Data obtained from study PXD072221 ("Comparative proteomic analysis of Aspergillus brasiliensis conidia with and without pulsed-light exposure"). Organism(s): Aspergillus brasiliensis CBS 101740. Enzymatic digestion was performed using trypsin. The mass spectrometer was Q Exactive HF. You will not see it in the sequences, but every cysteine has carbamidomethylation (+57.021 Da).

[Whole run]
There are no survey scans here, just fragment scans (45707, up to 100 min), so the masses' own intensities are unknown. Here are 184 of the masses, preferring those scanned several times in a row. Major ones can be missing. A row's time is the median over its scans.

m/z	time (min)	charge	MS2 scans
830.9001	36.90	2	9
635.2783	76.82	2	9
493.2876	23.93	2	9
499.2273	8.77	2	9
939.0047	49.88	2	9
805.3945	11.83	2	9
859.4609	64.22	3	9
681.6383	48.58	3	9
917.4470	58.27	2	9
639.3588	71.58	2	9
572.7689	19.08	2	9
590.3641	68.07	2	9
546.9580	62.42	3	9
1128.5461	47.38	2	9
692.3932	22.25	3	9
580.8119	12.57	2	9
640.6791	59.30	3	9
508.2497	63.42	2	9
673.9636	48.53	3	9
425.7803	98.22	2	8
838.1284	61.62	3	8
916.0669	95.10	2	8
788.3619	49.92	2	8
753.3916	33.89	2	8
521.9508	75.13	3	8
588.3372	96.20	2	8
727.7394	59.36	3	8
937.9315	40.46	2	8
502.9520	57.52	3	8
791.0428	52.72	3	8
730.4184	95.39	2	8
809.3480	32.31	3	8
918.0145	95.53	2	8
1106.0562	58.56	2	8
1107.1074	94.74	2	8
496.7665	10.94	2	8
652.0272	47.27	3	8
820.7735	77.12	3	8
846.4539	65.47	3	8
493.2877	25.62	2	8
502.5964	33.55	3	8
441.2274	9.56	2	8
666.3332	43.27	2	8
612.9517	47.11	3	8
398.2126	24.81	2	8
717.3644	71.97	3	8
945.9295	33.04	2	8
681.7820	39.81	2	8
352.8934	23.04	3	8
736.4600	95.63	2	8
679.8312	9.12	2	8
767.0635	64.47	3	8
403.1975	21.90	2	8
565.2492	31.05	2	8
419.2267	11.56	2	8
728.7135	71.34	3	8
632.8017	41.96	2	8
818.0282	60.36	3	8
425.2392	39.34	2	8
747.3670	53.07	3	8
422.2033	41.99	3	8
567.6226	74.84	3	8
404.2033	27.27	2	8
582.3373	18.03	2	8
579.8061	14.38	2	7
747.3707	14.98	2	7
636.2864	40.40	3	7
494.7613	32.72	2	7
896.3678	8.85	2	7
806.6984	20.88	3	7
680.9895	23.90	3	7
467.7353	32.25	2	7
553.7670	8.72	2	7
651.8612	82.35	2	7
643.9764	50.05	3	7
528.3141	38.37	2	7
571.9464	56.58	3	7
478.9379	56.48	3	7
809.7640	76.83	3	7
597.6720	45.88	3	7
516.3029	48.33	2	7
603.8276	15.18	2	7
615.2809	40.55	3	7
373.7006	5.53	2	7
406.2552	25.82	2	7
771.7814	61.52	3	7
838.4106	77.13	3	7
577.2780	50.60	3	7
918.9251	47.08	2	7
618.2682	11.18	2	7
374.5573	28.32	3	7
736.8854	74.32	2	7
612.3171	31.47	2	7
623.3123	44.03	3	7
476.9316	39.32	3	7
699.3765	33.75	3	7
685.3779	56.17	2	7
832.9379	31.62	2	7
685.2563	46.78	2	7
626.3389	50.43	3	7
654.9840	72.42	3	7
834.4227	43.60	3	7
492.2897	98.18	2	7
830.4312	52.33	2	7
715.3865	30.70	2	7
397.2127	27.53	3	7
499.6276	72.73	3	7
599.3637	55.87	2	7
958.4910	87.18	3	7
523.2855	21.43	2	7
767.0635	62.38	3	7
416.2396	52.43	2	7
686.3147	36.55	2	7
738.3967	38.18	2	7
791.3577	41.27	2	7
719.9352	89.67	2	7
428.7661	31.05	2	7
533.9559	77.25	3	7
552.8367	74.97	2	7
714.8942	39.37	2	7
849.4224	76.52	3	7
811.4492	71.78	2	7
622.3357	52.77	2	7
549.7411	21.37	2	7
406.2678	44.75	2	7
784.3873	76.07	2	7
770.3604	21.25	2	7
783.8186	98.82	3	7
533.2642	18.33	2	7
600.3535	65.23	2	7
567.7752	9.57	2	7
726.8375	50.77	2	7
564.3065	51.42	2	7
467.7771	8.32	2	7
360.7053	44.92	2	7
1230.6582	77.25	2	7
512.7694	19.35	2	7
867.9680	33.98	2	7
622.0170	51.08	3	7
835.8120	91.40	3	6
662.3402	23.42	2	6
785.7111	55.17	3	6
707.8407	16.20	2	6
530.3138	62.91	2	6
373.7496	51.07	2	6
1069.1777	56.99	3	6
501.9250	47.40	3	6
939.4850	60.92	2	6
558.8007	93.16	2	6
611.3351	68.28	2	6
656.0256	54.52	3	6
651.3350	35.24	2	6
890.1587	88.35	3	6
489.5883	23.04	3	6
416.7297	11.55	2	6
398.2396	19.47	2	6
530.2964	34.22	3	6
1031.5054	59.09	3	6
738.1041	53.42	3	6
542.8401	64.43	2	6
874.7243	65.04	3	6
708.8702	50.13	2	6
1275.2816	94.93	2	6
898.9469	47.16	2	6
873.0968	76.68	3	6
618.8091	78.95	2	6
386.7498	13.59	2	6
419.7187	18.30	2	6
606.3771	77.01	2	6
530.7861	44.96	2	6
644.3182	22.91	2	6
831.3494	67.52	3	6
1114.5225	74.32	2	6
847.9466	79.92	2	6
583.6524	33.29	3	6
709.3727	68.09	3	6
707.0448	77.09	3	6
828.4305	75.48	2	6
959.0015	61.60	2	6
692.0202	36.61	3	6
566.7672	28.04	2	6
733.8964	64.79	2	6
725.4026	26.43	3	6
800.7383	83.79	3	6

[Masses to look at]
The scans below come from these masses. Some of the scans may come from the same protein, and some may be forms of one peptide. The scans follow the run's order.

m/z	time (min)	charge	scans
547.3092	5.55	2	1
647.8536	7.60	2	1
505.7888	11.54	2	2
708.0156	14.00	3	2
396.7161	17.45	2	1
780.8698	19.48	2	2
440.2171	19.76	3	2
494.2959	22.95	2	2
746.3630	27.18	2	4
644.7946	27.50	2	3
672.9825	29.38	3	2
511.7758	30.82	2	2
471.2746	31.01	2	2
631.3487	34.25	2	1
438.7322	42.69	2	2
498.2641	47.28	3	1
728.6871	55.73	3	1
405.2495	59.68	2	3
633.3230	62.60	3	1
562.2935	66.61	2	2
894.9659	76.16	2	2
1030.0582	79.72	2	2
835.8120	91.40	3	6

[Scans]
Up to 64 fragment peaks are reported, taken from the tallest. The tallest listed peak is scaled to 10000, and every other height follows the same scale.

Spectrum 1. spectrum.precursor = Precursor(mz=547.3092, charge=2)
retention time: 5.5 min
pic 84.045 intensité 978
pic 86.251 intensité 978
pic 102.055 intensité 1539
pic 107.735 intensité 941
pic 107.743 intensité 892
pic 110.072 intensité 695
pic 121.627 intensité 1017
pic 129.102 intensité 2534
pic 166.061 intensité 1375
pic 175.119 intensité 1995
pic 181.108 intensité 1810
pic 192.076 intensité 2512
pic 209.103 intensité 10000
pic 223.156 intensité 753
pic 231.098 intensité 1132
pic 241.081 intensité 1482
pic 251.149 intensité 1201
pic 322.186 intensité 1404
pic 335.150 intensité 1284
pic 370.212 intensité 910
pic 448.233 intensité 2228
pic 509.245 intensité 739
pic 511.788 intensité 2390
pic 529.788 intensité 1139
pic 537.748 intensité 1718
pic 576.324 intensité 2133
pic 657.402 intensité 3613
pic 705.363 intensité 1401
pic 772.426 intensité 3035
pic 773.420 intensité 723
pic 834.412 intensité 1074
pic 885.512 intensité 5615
Call: AHLDGSKPIR
Certainty: 99%
Source protein: Glucose-6-phosphate 1-epimerase (ASPBRDRAFT_55782, A0A1L9UHH0)
Annotated peaks:
* 110.072 = immonium H
* 175.119 = y(1)
* 181.108 = a(2)
* 209.103 = b(2)
* 223.156 = internal HL-28
* 251.149 = internal HL
* 322.186 = b(3)
* 511.788 = y(9)^2
* 657.402 = y(6)
* 772.426 = y(7)
* 885.512 = y(8)

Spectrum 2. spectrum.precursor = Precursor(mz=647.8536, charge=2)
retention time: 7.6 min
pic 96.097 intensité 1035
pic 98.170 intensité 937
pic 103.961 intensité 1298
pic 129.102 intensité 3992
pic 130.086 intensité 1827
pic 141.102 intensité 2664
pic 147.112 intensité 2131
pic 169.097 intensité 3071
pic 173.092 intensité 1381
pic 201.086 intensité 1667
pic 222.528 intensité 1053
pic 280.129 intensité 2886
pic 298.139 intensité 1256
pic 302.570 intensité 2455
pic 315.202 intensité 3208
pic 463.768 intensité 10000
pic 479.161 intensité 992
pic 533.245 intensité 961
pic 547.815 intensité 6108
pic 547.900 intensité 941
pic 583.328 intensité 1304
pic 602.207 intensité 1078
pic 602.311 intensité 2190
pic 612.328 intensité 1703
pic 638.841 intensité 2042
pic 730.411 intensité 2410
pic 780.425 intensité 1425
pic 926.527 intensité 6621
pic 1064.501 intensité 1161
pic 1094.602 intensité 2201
Call: EAPAPVKESAPAK
Certainty: 99%
Source protein: NTF2 domain-containing protein (ASPBRDRAFT_130826, A0A1L9UCL0)
Annotated peaks:
* 129.102 = y(1)-18
* 130.086 = y(1)-17
* 141.102 = internal AP-28
* 147.112 = y(1)
* 169.097 = internal AP
* 173.092 = a(2)
* 201.086 = b(2)
* 280.129 = b(3)-18
* 298.139 = b(3)
* 315.202 = y(3)
* 463.768 = y(9)^2
* 547.815 = y(11)^2
* 583.328 = y(12)^2
* 602.311 = y(6)
* 638.841 = prec-18^2
* 730.411 = y(7)
* 926.527 = y(9)

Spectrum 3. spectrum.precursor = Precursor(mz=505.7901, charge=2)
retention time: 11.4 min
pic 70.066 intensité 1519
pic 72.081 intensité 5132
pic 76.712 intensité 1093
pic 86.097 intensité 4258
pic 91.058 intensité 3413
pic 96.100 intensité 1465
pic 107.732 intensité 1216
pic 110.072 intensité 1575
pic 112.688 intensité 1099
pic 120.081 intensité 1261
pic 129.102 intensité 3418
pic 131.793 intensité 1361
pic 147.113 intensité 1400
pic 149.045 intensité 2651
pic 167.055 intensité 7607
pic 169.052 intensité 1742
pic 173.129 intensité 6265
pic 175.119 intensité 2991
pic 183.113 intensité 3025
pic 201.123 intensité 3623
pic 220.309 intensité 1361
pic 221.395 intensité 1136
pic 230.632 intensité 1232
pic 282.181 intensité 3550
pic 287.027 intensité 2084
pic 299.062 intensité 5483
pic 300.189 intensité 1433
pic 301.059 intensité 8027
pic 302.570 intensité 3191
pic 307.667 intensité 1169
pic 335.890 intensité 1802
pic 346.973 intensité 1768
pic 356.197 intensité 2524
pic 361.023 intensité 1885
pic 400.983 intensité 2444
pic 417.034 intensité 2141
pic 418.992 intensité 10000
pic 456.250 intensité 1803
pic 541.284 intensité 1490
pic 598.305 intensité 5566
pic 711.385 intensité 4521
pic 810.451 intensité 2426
Call: VTVLGHTQR
Certainty: 99%
Source protein: ATP-dependent 6-phosphofructokinase (ASPBRDRAFT_58280, A0A1L9U9F6)
Annotated peaks:
* 72.081 = immonium V
* 86.097 = immonium L/I
* 110.072 = immonium H
* 173.129 = a(2)
* 175.119 = y(1)
* 183.113 = b(2)-18
* 201.123 = b(2)
* 282.181 = b(3)-18
* 300.189 = b(3)
* 356.197 = y(6)^2
* 456.250 = y(8)^2
* 541.284 = y(4)
* 598.305 = y(5)
* 711.385 = y(6)
* 810.451 = y(7)

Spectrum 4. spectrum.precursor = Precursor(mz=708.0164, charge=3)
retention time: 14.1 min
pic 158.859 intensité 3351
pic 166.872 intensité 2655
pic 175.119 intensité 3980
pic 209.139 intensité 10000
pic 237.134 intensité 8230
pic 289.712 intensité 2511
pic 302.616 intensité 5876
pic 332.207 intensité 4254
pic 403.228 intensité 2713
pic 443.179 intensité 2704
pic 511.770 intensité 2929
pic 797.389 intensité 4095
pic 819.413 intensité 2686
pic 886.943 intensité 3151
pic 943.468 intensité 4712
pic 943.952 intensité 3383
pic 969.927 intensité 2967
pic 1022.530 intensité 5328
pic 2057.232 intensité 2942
Call: HVIYNTDQEPKQEHLDR
Certainty: 90%
Source protein: AMP-dependent synthetase/ligase domain-containing protein (ASPBRDRAFT_43208, A0A1L9UJP5)
Annotated peaks:
* 175.119 = y(1)
* 209.139 = a(2)
* 237.134 = b(2)
* 332.207 = b(3)-18
* 403.228 = y(3)
* 511.770 = y(8)^2
* 797.389 = y(6)
* 1022.530 = y(8)

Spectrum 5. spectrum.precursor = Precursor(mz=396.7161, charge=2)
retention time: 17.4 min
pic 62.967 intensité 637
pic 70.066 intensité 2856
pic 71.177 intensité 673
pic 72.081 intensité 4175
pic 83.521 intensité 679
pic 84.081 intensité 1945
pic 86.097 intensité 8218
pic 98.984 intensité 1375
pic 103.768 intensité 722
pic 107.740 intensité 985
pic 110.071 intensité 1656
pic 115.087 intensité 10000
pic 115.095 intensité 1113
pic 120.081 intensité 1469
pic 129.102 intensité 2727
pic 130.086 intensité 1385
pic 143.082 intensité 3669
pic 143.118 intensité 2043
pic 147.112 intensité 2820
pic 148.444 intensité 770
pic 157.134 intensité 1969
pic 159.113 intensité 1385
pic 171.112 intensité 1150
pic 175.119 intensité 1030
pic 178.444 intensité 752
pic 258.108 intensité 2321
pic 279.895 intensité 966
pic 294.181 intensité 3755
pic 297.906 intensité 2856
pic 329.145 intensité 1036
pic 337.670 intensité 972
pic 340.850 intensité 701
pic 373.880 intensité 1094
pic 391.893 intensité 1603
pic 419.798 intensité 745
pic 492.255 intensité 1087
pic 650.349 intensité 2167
Call: AAGEAVFK
Certainty: 70%
Competing matches: other (confidence 30%)
Source protein: Prephenate dehydrogenase [NADP(+)] (ASPBRDRAFT_51846, A0A1L9UWX2), if the peptide is right
Annotated peaks:
* 72.081 = immonium V
* 84.081 = immonium K-17
* 115.087 = a(2)
* 120.081 = immonium F
* 129.102 = y(1)-18
* 130.086 = y(1)-17
* 143.082 = b(2)
* 143.118 = internal AV-28
* 147.112 = y(1)
* 171.112 = internal AV
* 258.108 = internal AGE
* 294.181 = y(2)
* 329.145 = b(4)
* 650.349 = y(6)

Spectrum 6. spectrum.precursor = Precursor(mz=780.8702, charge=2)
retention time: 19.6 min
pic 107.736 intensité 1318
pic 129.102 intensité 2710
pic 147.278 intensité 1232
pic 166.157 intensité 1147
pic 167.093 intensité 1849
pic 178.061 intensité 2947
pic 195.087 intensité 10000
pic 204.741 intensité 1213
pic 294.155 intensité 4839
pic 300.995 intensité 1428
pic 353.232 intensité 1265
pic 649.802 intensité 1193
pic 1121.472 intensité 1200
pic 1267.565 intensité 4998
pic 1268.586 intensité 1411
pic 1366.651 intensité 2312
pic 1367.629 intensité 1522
Call: GHVFDTYSSEYKK
Certainty: 60%
Competing matches: other (confidence 40%)
Source protein: Pathogenesis associated protein Cap20 (ASPBRDRAFT_44872, A0A1L9UG54), if the peptide is right
Annotated peaks:
* 129.102 = y(1)-18
* 167.093 = a(2)
* 195.087 = b(2)
* 294.155 = b(3)
* 1267.565 = y(10)
* 1366.651 = y(11)

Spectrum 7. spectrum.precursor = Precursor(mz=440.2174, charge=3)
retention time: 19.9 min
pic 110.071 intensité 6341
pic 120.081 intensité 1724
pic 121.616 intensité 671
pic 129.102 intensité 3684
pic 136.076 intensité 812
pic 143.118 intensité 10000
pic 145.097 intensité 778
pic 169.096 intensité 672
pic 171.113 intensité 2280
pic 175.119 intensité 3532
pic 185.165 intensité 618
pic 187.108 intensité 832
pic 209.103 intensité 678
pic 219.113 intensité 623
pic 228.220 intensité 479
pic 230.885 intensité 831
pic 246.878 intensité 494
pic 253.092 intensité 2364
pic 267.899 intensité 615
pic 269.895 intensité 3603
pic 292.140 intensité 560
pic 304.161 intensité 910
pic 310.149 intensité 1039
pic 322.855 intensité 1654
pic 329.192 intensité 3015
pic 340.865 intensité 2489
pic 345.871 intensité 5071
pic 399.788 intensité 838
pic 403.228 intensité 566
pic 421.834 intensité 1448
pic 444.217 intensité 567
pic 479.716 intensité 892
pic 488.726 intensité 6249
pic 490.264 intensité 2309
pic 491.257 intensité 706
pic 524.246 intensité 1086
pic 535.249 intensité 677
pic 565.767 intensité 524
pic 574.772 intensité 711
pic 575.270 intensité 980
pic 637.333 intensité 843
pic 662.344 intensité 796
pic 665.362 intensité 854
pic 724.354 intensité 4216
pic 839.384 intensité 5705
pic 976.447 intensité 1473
Call: AVTAHDSFSVER
Certainty: 99%
Source protein: Ribose 5-phosphate isomerase (ASPBRDRAFT_38925, A0A1L9UXU9)
Annotated peaks:
* 110.071 = immonium H
* 120.081 = immonium F
* 143.118 = a(2)
* 169.096 = internal SV-18
* 171.113 = b(2)
* 175.119 = y(1)
* 187.108 = internal SV
* 209.103 = internal AH
* 253.092 = internal HD
* 292.140 = internal TAH-18
* 304.161 = y(2)
* 310.149 = internal TAH
* 403.228 = y(3)
* 479.716 = y(8)-18^2
* 488.726 = y(8)^2
* 490.264 = y(4)
* 524.246 = y(9)^2
* 565.767 = y(10)-18^2
* 574.772 = y(10)^2
* 575.270 = y(10)^2 13C
* 637.333 = y(5)
* 724.354 = y(6)
* 839.384 = y(7)
* 976.447 = y(8)

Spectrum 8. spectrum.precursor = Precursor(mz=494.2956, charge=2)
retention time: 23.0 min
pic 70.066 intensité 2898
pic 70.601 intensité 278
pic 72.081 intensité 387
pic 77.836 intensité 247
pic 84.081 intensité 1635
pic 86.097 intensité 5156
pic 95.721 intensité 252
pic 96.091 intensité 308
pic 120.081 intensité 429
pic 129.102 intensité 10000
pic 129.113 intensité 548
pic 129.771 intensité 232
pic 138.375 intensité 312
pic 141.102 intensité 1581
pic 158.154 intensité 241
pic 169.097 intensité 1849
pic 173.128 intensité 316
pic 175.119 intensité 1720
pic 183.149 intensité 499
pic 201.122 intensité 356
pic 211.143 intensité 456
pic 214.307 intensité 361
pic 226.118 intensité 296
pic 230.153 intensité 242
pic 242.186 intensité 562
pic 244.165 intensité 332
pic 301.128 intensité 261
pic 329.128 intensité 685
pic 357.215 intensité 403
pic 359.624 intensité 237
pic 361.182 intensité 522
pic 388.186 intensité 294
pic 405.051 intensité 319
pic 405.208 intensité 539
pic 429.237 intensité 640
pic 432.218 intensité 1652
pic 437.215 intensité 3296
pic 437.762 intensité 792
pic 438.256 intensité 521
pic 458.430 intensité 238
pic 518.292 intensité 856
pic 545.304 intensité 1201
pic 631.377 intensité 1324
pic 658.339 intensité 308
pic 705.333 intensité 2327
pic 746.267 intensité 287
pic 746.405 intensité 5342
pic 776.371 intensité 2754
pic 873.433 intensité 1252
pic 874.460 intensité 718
Call: IKDILTER
Certainty: 99%
Source protein: ATP-dependent 6-phosphofructokinase (ASPBRDRAFT_58280, A0A1L9U9F6)
Annotated peaks:
* 84.081 = immonium K-17
* 86.097 = immonium L/I
* 129.113 = immonium R
* 175.119 = y(1)
* 242.186 = b(2)
* 357.215 = b(3)
* 388.186 = y(3)-17
* 405.208 = y(3)
* 429.237 = y(7)-17^2
* 518.292 = y(4)
* 631.377 = y(5)
* 746.405 = y(6)

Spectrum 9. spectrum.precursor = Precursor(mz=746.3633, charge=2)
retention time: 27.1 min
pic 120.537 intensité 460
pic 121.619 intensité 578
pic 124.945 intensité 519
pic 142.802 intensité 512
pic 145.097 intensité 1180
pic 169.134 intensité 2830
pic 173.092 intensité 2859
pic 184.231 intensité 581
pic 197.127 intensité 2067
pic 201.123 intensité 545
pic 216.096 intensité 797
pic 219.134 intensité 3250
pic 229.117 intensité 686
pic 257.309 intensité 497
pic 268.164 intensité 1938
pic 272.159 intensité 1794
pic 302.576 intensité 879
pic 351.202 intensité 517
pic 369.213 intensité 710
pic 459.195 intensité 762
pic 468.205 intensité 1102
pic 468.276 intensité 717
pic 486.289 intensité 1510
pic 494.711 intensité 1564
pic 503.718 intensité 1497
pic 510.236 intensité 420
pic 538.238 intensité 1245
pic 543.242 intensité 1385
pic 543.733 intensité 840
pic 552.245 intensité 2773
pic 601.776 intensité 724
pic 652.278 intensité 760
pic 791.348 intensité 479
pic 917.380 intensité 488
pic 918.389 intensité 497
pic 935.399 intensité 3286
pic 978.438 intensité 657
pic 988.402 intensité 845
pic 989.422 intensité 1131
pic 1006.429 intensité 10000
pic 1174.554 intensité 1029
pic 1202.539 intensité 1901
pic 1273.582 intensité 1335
Call: NTGGAHGGPADAPVATV
Certainty: 99%
Source protein: MARVEL domain-containing protein (ASPBRDRAFT_24765, A0A1L9UZB5)
Annotated peaks:
* 145.097 = internal AT-28
* 169.134 = internal PV-28
* 173.092 = internal AT
* 197.127 = internal PV
* 201.123 = y(2)-18
* 216.096 = b(2)
* 219.134 = y(2)
* 268.164 = internal APV
* 272.159 = y(3)-18
* 369.213 = internal PVAT
* 459.195 = b(11)-18^2
* 468.205 = b(11)^2
* 468.276 = y(5)-18
* 486.289 = y(5)
* 494.711 = b(12)-18^2
* 503.718 = b(12)^2
* 510.236 = a(6)
* 538.238 = b(6)
* 543.242 = b(13)-18^2
* 543.733 = b(13)-17^2
* 552.245 = b(13)^2
* 601.776 = b(14)^2
* 652.278 = b(8)
* 917.380 = b(11)-18
* 918.389 = b(11)-18 13C
* 935.399 = b(11)
* 978.438 = a(12)
* 989.422 = b(12)-17
* 1006.429 = b(12)
* 1174.554 = a(14)
* 1202.539 = b(14)
* 1273.582 = b(15)

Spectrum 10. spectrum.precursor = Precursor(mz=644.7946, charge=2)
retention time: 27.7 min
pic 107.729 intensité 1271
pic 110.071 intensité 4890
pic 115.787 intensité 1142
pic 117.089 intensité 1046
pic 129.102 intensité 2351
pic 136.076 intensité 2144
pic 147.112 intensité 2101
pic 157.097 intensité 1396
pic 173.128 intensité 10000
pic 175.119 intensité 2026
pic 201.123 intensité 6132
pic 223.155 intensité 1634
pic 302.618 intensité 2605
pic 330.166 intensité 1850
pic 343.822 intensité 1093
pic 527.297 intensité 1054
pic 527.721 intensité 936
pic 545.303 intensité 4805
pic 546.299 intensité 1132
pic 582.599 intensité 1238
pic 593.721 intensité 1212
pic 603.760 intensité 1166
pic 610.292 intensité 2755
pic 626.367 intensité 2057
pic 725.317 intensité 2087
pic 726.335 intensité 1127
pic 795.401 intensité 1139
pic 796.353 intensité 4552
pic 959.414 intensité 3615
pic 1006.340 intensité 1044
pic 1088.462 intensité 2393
Call: SLEYADQGYSR
Certainty: 99%
Source protein: Pathogenesis associated protein Cap20 (ASPBRDRAFT_44872, A0A1L9UG54)
Annotated peaks:
* 136.076 = immonium Y
* 173.128 = a(2)
* 175.119 = y(1)
* 201.123 = b(2)
* 330.166 = b(3)
* 610.292 = y(5)
* 725.317 = y(6)
* 796.353 = y(7)
* 959.414 = y(8)
* 1088.462 = y(9)

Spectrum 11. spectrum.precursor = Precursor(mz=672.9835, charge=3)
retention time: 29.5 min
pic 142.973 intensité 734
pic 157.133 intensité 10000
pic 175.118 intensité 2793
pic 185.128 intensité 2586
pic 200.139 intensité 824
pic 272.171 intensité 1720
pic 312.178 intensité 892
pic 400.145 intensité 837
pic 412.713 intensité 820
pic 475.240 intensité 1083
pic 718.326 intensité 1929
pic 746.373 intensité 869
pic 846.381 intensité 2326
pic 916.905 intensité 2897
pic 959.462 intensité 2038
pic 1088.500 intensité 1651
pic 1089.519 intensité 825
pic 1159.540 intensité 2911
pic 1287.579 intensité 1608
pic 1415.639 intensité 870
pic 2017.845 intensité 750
Call: AIGSGSEGAQAELQNEYHR
Certainty: 99%
Source protein: Proteasome subunit alpha type (ASPBRDRAFT_38869, A0A1L9UXY0)
Annotated peaks:
* 157.133 = a(2)
* 175.118 = y(1)
* 185.128 = b(2)
* 312.178 = y(2)
* 475.240 = y(3)
* 718.326 = y(5)
* 846.381 = y(6)
* 916.905 = y(17)^2
* 959.462 = y(7)
* 1088.500 = y(8)
* 1159.540 = y(9)
* 1415.639 = y(12)

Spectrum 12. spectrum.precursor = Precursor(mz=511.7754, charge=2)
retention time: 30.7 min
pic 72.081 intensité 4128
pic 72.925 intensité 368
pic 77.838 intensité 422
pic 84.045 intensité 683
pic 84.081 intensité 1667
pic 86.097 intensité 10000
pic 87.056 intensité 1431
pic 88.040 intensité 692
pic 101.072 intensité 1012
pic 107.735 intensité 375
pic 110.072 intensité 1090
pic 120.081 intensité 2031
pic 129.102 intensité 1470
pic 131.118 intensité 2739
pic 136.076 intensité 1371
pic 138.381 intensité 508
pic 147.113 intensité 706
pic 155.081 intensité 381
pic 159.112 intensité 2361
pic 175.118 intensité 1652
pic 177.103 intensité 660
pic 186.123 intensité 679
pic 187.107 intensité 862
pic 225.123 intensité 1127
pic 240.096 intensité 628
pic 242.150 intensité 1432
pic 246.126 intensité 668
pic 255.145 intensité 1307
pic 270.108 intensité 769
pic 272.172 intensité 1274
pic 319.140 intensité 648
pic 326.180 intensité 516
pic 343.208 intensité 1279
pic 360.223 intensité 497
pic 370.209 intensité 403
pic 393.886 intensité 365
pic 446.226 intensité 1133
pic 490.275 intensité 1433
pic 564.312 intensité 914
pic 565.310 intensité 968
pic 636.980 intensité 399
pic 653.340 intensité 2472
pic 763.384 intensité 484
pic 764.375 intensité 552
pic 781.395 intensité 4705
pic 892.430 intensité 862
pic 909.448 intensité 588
Call: IQQYFAPR
Certainty: 99%
Source protein: Prephenate dehydrogenase [NADP(+)] (ASPBRDRAFT_51846, A0A1L9UWX2)
Annotated peaks:
* 84.045 = immonium Q-17
* 86.097 = immonium L/I
* 101.072 = immonium Q
* 120.081 = immonium F
* 136.076 = immonium Y
* 175.118 = y(1)
* 225.123 = b(2)-17
* 242.150 = b(2)
* 255.145 = y(2)-17
* 272.172 = y(2)
* 326.180 = y(3)-17
* 343.208 = y(3)
* 370.209 = b(3)
* 490.275 = y(4)
* 653.340 = y(5)
* 764.375 = y(6)-17
* 781.395 = y(6)
* 892.430 = y(7)-17
* 909.448 = y(7)

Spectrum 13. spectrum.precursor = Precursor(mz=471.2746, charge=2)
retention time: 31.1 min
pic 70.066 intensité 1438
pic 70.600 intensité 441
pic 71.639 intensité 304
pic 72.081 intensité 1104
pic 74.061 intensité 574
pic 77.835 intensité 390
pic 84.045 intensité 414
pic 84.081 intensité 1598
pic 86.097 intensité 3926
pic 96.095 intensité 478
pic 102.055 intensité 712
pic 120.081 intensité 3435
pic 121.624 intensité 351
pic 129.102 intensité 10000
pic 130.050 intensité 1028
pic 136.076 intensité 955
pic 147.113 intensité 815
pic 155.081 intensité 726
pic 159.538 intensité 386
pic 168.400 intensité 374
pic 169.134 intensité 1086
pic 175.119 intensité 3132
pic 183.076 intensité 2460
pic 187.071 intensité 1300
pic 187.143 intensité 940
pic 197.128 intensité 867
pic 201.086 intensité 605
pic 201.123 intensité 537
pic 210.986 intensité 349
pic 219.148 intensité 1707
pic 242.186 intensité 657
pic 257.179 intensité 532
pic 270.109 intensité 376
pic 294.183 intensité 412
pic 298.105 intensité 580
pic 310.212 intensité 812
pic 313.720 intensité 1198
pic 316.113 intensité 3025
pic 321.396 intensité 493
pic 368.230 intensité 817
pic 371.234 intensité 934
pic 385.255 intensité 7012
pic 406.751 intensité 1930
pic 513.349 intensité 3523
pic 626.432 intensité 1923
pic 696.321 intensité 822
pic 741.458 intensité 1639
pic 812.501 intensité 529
Call: (+42.01)-SADLKPLR
Certainty: 99%
Source protein: Ribose 5-phosphate isomerase (ASPBRDRAFT_38925, A0A1L9UXU9)
Annotated peaks:
* 70.066 = immonium P
* 84.081 = immonium K-17
* 86.097 = immonium L/I
* 102.055 = a(1)
* 130.050 = b(1)
* 175.119 = y(1)
* 183.076 = b(2)-18
* 187.071 = internal AD
* 201.086 = b(2)
* 242.186 = internal LK
* 257.179 = y(4)^2
* 298.105 = b(3)-18
* 313.720 = y(5)^2
* 316.113 = b(3)
* 368.230 = y(3)-17
* 371.234 = y(6)^2
* 385.255 = y(3)
* 406.751 = y(7)^2
* 513.349 = y(4)
* 626.432 = y(5)
* 741.458 = y(6)
* 812.501 = y(7)

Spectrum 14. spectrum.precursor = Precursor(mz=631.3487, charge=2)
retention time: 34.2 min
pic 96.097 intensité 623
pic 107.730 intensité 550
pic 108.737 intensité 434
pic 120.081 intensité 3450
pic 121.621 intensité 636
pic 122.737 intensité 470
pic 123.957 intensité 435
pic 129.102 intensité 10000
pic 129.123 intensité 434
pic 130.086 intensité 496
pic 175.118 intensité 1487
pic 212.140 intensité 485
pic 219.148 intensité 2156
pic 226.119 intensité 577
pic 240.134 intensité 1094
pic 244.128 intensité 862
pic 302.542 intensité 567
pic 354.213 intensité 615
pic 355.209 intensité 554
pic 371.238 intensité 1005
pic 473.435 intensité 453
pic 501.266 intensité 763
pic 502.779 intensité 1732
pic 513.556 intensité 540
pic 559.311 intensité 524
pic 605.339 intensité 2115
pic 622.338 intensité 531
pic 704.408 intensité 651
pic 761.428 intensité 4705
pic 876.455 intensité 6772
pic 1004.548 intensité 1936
Call: GSIKDGVSFPVR
Certainty: 99%
Source protein: Pathogenesis associated protein Cap20 (ASPBRDRAFT_44872, A0A1L9UG54)
Annotated peaks:
* 120.081 = immonium F
* 175.118 = y(1)
* 240.134 = b(3)-18
* 244.128 = internal KD
* 354.213 = y(3)-17
* 371.238 = y(3)
* 501.266 = b(5)
* 502.779 = y(9)^2
* 605.339 = y(5)
* 622.338 = prec-18^2
* 704.408 = y(6)
* 761.428 = y(7)
* 876.455 = y(8)
* 1004.548 = y(9)

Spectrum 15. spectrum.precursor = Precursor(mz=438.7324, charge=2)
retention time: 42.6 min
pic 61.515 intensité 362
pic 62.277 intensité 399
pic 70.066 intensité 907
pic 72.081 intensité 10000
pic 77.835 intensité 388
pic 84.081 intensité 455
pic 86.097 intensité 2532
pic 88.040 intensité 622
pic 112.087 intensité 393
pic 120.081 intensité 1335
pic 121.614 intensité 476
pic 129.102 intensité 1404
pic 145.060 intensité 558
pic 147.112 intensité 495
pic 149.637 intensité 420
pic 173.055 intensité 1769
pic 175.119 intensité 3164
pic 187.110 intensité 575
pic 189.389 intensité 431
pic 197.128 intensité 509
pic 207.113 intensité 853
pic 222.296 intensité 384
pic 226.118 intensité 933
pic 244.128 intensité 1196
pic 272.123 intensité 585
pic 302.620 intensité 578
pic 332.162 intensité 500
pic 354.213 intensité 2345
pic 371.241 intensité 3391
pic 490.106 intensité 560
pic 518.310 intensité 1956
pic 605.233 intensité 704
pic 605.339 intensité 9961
Compared with scan 14, the neutral mass is about 385.23 Da lighter. Recurring here: that scan's y(1), y(3) and y(5).
Call: DGVSFPVR
Certainty: 98%
Source protein: Pathogenesis associated protein Cap20 (ASPBRDRAFT_44872, A0A1L9UG54)
Annotated peaks:
* 70.066 = immonium P
* 72.081 = immonium V
* 88.040 = a(1)
* 112.087 = immonium R-17
* 120.081 = immonium F
* 145.060 = a(2)
* 173.055 = b(2)
* 175.119 = y(1)
* 187.110 = internal VS
* 197.128 = internal PV
* 244.128 = a(3)
* 272.123 = b(3)
* 332.162 = internal SFP
* 354.213 = y(3)-17
* 371.241 = y(3)
* 518.310 = y(4)
* 605.339 = y(5)

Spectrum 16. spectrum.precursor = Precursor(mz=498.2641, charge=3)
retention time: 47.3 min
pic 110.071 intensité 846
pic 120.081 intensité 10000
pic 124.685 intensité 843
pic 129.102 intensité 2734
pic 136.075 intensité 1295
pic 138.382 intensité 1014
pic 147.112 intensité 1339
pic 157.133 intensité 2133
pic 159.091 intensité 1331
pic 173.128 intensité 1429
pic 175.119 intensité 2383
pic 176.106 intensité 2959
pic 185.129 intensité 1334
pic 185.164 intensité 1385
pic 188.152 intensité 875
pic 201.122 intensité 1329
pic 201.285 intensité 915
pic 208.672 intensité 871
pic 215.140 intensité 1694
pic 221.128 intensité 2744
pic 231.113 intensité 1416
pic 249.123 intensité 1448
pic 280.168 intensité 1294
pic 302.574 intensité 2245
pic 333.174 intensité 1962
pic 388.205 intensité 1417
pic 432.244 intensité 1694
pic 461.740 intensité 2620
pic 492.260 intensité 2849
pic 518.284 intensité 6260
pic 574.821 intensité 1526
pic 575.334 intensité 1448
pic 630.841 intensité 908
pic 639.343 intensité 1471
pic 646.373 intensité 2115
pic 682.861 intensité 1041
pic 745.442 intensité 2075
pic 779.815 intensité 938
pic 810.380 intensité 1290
Call: QSELLFSEIRDR
Certainty: 99%
Source protein: Glutaminase (ASPBRDRAFT_144716, A0A1L9UWQ1)
Annotated peaks:
* 120.081 = immonium F
* 175.119 = y(1)
* 280.168 = y(4)^2
* 388.205 = y(6)^2
* 461.740 = y(7)^2
* 492.260 = prec-18^3
* 518.284 = y(8)^2
* 574.821 = y(9)^2
* 639.343 = y(10)^2
* 682.861 = y(11)^2

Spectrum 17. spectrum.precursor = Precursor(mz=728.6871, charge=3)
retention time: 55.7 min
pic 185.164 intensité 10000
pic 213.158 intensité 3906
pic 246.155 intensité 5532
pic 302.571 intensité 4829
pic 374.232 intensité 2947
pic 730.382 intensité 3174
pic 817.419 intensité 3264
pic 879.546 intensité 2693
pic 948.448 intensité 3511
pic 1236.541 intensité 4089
Call: IVEIDQHIGCAMSGLQADAR
Certainty: 90%
Source protein: Proteasome subunit alpha type (ASPBRDRAFT_38869, A0A1L9UXY0)
Annotated peaks:
* 185.164 = a(2)
* 213.158 = b(2)
* 246.155 = y(2)
* 730.382 = y(7)
* 817.419 = y(8)
* 948.448 = y(9)
* 1236.541 = y(12)

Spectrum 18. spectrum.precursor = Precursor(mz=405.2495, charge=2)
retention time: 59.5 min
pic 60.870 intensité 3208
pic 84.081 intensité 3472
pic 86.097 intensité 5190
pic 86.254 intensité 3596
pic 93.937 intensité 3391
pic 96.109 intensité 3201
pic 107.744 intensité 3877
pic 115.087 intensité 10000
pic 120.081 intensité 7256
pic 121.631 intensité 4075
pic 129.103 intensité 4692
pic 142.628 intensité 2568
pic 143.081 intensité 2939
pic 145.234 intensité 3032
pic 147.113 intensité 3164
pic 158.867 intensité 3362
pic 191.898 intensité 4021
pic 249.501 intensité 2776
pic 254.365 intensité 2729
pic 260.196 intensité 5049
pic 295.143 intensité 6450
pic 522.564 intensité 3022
Call: no confident match

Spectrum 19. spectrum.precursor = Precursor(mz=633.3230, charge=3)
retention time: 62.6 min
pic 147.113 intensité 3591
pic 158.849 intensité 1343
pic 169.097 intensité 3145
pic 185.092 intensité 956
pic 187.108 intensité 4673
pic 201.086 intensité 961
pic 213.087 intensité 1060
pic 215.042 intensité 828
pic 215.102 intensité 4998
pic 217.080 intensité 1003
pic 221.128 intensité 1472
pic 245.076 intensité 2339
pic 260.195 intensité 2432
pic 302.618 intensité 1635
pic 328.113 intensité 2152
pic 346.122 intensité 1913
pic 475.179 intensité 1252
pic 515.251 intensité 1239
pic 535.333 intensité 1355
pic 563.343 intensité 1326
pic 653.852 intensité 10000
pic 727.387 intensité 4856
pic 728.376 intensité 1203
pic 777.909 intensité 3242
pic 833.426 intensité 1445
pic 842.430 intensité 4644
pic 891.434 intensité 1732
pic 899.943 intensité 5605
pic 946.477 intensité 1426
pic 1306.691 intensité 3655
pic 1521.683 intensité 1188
Call: VDETFPFIRDDTTTLK
Certainty: 99%
Source protein: Pathogenesis associated protein Cap20 (ASPBRDRAFT_44872, A0A1L9UG54)
Annotated peaks:
* 147.113 = y(1)
* 187.108 = a(2)
* 215.102 = b(2)
* 217.080 = internal DT
* 245.076 = internal DE
* 260.195 = y(2)
* 328.113 = internal DET-18
* 346.122 = internal DET
* 563.343 = y(5)
* 653.852 = y(11)^2
* 727.387 = y(12)^2
* 777.909 = y(13)^2
* 833.426 = y(14)-18^2
* 842.430 = y(14)^2
* 891.434 = y(15)-17^2
* 899.943 = y(15)^2
* 1306.691 = y(11)

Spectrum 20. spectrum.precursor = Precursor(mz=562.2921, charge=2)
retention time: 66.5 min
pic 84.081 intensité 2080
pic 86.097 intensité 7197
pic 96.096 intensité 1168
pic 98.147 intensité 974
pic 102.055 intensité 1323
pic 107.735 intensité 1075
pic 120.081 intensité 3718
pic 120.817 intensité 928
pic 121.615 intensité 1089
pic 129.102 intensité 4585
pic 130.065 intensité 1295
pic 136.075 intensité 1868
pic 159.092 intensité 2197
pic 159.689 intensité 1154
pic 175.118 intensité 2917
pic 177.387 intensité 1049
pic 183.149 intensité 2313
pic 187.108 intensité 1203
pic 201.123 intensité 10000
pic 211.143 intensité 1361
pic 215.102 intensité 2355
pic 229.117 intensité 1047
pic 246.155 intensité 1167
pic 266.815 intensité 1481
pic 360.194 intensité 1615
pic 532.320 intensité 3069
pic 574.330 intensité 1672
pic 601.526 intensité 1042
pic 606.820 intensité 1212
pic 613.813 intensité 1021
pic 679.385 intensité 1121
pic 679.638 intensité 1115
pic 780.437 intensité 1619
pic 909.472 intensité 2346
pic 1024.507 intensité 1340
Call: VDETFPFIR
Certainty: 99%
Source protein: Pathogenesis associated protein Cap20 (ASPBRDRAFT_44872, A0A1L9UG54)
Annotated peaks:
* 86.097 = immonium L/I
* 102.055 = immonium E
* 120.081 = immonium F
* 175.118 = y(1)
* 187.108 = a(2)
* 215.102 = b(2)
* 532.320 = y(4)
* 679.385 = y(5)
* 780.437 = y(6)
* 909.472 = y(7)
* 1024.507 = y(8)

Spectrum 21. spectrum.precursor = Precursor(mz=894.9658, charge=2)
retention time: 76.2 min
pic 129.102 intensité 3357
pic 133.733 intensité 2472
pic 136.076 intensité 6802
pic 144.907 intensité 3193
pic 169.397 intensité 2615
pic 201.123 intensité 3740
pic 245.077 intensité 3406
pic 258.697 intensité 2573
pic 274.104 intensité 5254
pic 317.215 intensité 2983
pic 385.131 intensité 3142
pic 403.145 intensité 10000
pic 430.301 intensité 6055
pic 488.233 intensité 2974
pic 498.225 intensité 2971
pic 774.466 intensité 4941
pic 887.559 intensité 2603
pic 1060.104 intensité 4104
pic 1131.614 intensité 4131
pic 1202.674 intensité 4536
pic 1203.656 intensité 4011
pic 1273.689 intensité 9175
Call: SADEIAADELSASVIGIK
Certainty: 99%
Source protein: ATP-dependent 6-phosphofructokinase (ASPBRDRAFT_58280, A0A1L9U9F6)
Annotated peaks:
* 129.102 = y(1)-18
* 201.123 = internal LS
* 245.077 = internal DE
* 274.104 = b(3)
* 317.215 = y(3)
* 385.131 = b(4)-18
* 403.145 = b(4)
* 430.301 = y(4)
* 498.225 = b(5)-18
* 774.466 = y(8)
* 887.559 = y(9)
* 1131.614 = y(11)
* 1202.674 = y(12)
* 1273.689 = y(13)

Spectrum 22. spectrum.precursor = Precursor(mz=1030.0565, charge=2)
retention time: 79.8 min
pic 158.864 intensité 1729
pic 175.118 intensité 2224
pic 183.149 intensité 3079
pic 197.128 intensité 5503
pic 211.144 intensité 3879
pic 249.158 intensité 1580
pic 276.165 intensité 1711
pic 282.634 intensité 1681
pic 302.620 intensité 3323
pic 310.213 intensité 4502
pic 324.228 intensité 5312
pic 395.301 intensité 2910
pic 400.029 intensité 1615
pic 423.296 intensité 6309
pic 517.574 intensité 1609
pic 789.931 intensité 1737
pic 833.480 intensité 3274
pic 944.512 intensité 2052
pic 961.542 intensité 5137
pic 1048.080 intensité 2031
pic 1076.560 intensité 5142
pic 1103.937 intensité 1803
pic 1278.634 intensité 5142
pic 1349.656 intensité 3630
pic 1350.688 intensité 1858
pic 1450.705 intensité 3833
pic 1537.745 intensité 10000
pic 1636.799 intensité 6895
Call: VPIIVSTASDDQPLFSITR
Certainty: 99%
Source protein: Glucose-6-phosphate 1-epimerase (ASPBRDRAFT_55782, A0A1L9UHH0)
Annotated peaks:
* 175.118 = y(1)
* 183.149 = internal PI-28
* 197.128 = b(2)
* 211.144 = internal PI
* 276.165 = y(2)
* 310.213 = b(3)
* 324.228 = internal PII
* 395.301 = a(4)
* 423.296 = b(4)
* 833.480 = y(7)
* 944.512 = y(8)-17
* 961.542 = y(8)
* 1076.560 = y(9)
* 1278.634 = y(11)
* 1349.656 = y(12)
* 1450.705 = y(13)
* 1537.745 = y(14)
* 1636.799 = y(15)

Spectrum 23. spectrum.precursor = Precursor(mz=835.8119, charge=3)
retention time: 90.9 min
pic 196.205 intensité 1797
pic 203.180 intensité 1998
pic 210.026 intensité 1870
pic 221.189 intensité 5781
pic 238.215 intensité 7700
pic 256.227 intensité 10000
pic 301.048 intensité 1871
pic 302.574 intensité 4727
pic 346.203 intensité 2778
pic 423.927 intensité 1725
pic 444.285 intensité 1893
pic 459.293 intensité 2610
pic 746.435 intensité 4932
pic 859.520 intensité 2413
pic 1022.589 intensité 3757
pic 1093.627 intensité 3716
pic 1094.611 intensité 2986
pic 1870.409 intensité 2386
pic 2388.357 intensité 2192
Call: AVITTGLVLSQESLAYISSLLQAK
Certainty: 90%
Source protein: Pathogenesis associated protein Cap20 (ASPBRDRAFT_44872, A0A1L9UG54)
Annotated peaks:
* 346.203 = y(3)
* 459.293 = y(4)
* 746.435 = y(7)
* 859.520 = y(8)
* 1022.589 = y(9)
* 1093.627 = y(10)

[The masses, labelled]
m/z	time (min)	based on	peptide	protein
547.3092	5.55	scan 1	AHLDGSKPIR	Glucose-6-phosphate 1-epimerase (A0A1L9UHH0)
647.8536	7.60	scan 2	EAPAPVKESAPAK	NTF2 domain-containing protein (A0A1L9UCL0)
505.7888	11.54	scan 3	VTVLGHTQR	ATP-dependent 6-phosphofructokinase (A0A1L9U9F6)
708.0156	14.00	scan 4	HVIYNTDQEPKQEHLDR	AMP-dependent synthetase/ligase domain-containing protein (A0A1L9UJP5)
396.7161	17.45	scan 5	AAGEAVFK (uncertain)	Prephenate dehydrogenase [NADP(+)] (A0A1L9UWX2), if the peptide is right
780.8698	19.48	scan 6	GHVFDTYSSEYKK (uncertain)	Pathogenesis associated protein Cap20 (A0A1L9UG54), if the peptide is right
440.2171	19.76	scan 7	AVTAHDSFSVER	Ribose 5-phosphate isomerase (A0A1L9UXU9)
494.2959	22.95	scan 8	IKDILTER	ATP-dependent 6-phosphofructokinase (A0A1L9U9F6)
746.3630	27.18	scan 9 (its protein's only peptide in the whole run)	NTGGAHGGPADAPVATV	MARVEL domain-containing protein (A0A1L9UZB5) (rests on one peptide)
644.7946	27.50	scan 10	SLEYADQGYSR	Pathogenesis associated protein Cap20 (A0A1L9UG54)
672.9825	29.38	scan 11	AIGSGSEGAQAELQNEYHR	Proteasome subunit alpha type (A0A1L9UXY0)
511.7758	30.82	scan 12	IQQYFAPR	Prephenate dehydrogenase [NADP(+)] (A0A1L9UWX2)
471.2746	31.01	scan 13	(+42.01)-SADLKPLR	Ribose 5-phosphate isomerase (A0A1L9UXU9)
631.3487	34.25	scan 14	GSIKDGVSFPVR	Pathogenesis associated protein Cap20 (A0A1L9UG54)
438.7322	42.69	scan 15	DGVSFPVR	Pathogenesis associated protein Cap20 (A0A1L9UG54)
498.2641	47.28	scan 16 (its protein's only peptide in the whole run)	QSELLFSEIRDR	Glutaminase (A0A1L9UWQ1) (rests on one peptide)
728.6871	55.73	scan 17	IVEIDQHIGCAMSGLQADAR	Proteasome subunit alpha type (A0A1L9UXY0)
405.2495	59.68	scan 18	unassigned	-
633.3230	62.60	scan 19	VDETFPFIRDDTTTLK	Pathogenesis associated protein Cap20 (A0A1L9UG54)
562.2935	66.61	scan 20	VDETFPFIR	Pathogenesis associated protein Cap20 (A0A1L9UG54)
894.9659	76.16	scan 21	SADEIAADELSASVIGIK	ATP-dependent 6-phosphofructokinase (A0A1L9U9F6)
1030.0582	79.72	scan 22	VPIIVSTASDDQPLFSITR	Glucose-6-phosphate 1-epimerase (A0A1L9UHH0)
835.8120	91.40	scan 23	AVITTGLVLSQESLAYISSLLQAK	Pathogenesis associated protein Cap20 (A0A1L9UG54)

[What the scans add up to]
- Scans 1 and 22: 2 peptides of Glucose-6-phosphate 1-epimerase (ASPBRDRAFT_55782, A0A1L9UHH0). These scans cover residues 65-74 and 241-259 of its 320 residues.
- Scans 3, 8 and 21: 3 peptides of ATP-dependent 6-phosphofructokinase (ASPBRDRAFT_58280, A0A1L9U9F6). These scans cover residues 278-285, 292-300 and 707-724 of its 783 residues.
- Scans 7 and 13: 2 peptides of Ribose 5-phosphate isomerase (ASPBRDRAFT_38925, A0A1L9UXU9). These scans cover residues 2-9 and 93-104 of its 162 residues.
- Scans 10, 14, 15, 19, 20 and 23: 6 peptides of Pathogenesis associated protein Cap20 (ASPBRDRAFT_44872, A0A1L9UG54). These scans cover residues 49-59, 93-120 and 151-174 of its 188 residues. Scan 6 may belong here too.
- Scans 11 and 17: 2 peptides of Proteasome subunit alpha type (ASPBRDRAFT_38869, A0A1L9UXY0). These scans cover residues 67-86 and 170-188 of its 246 residues.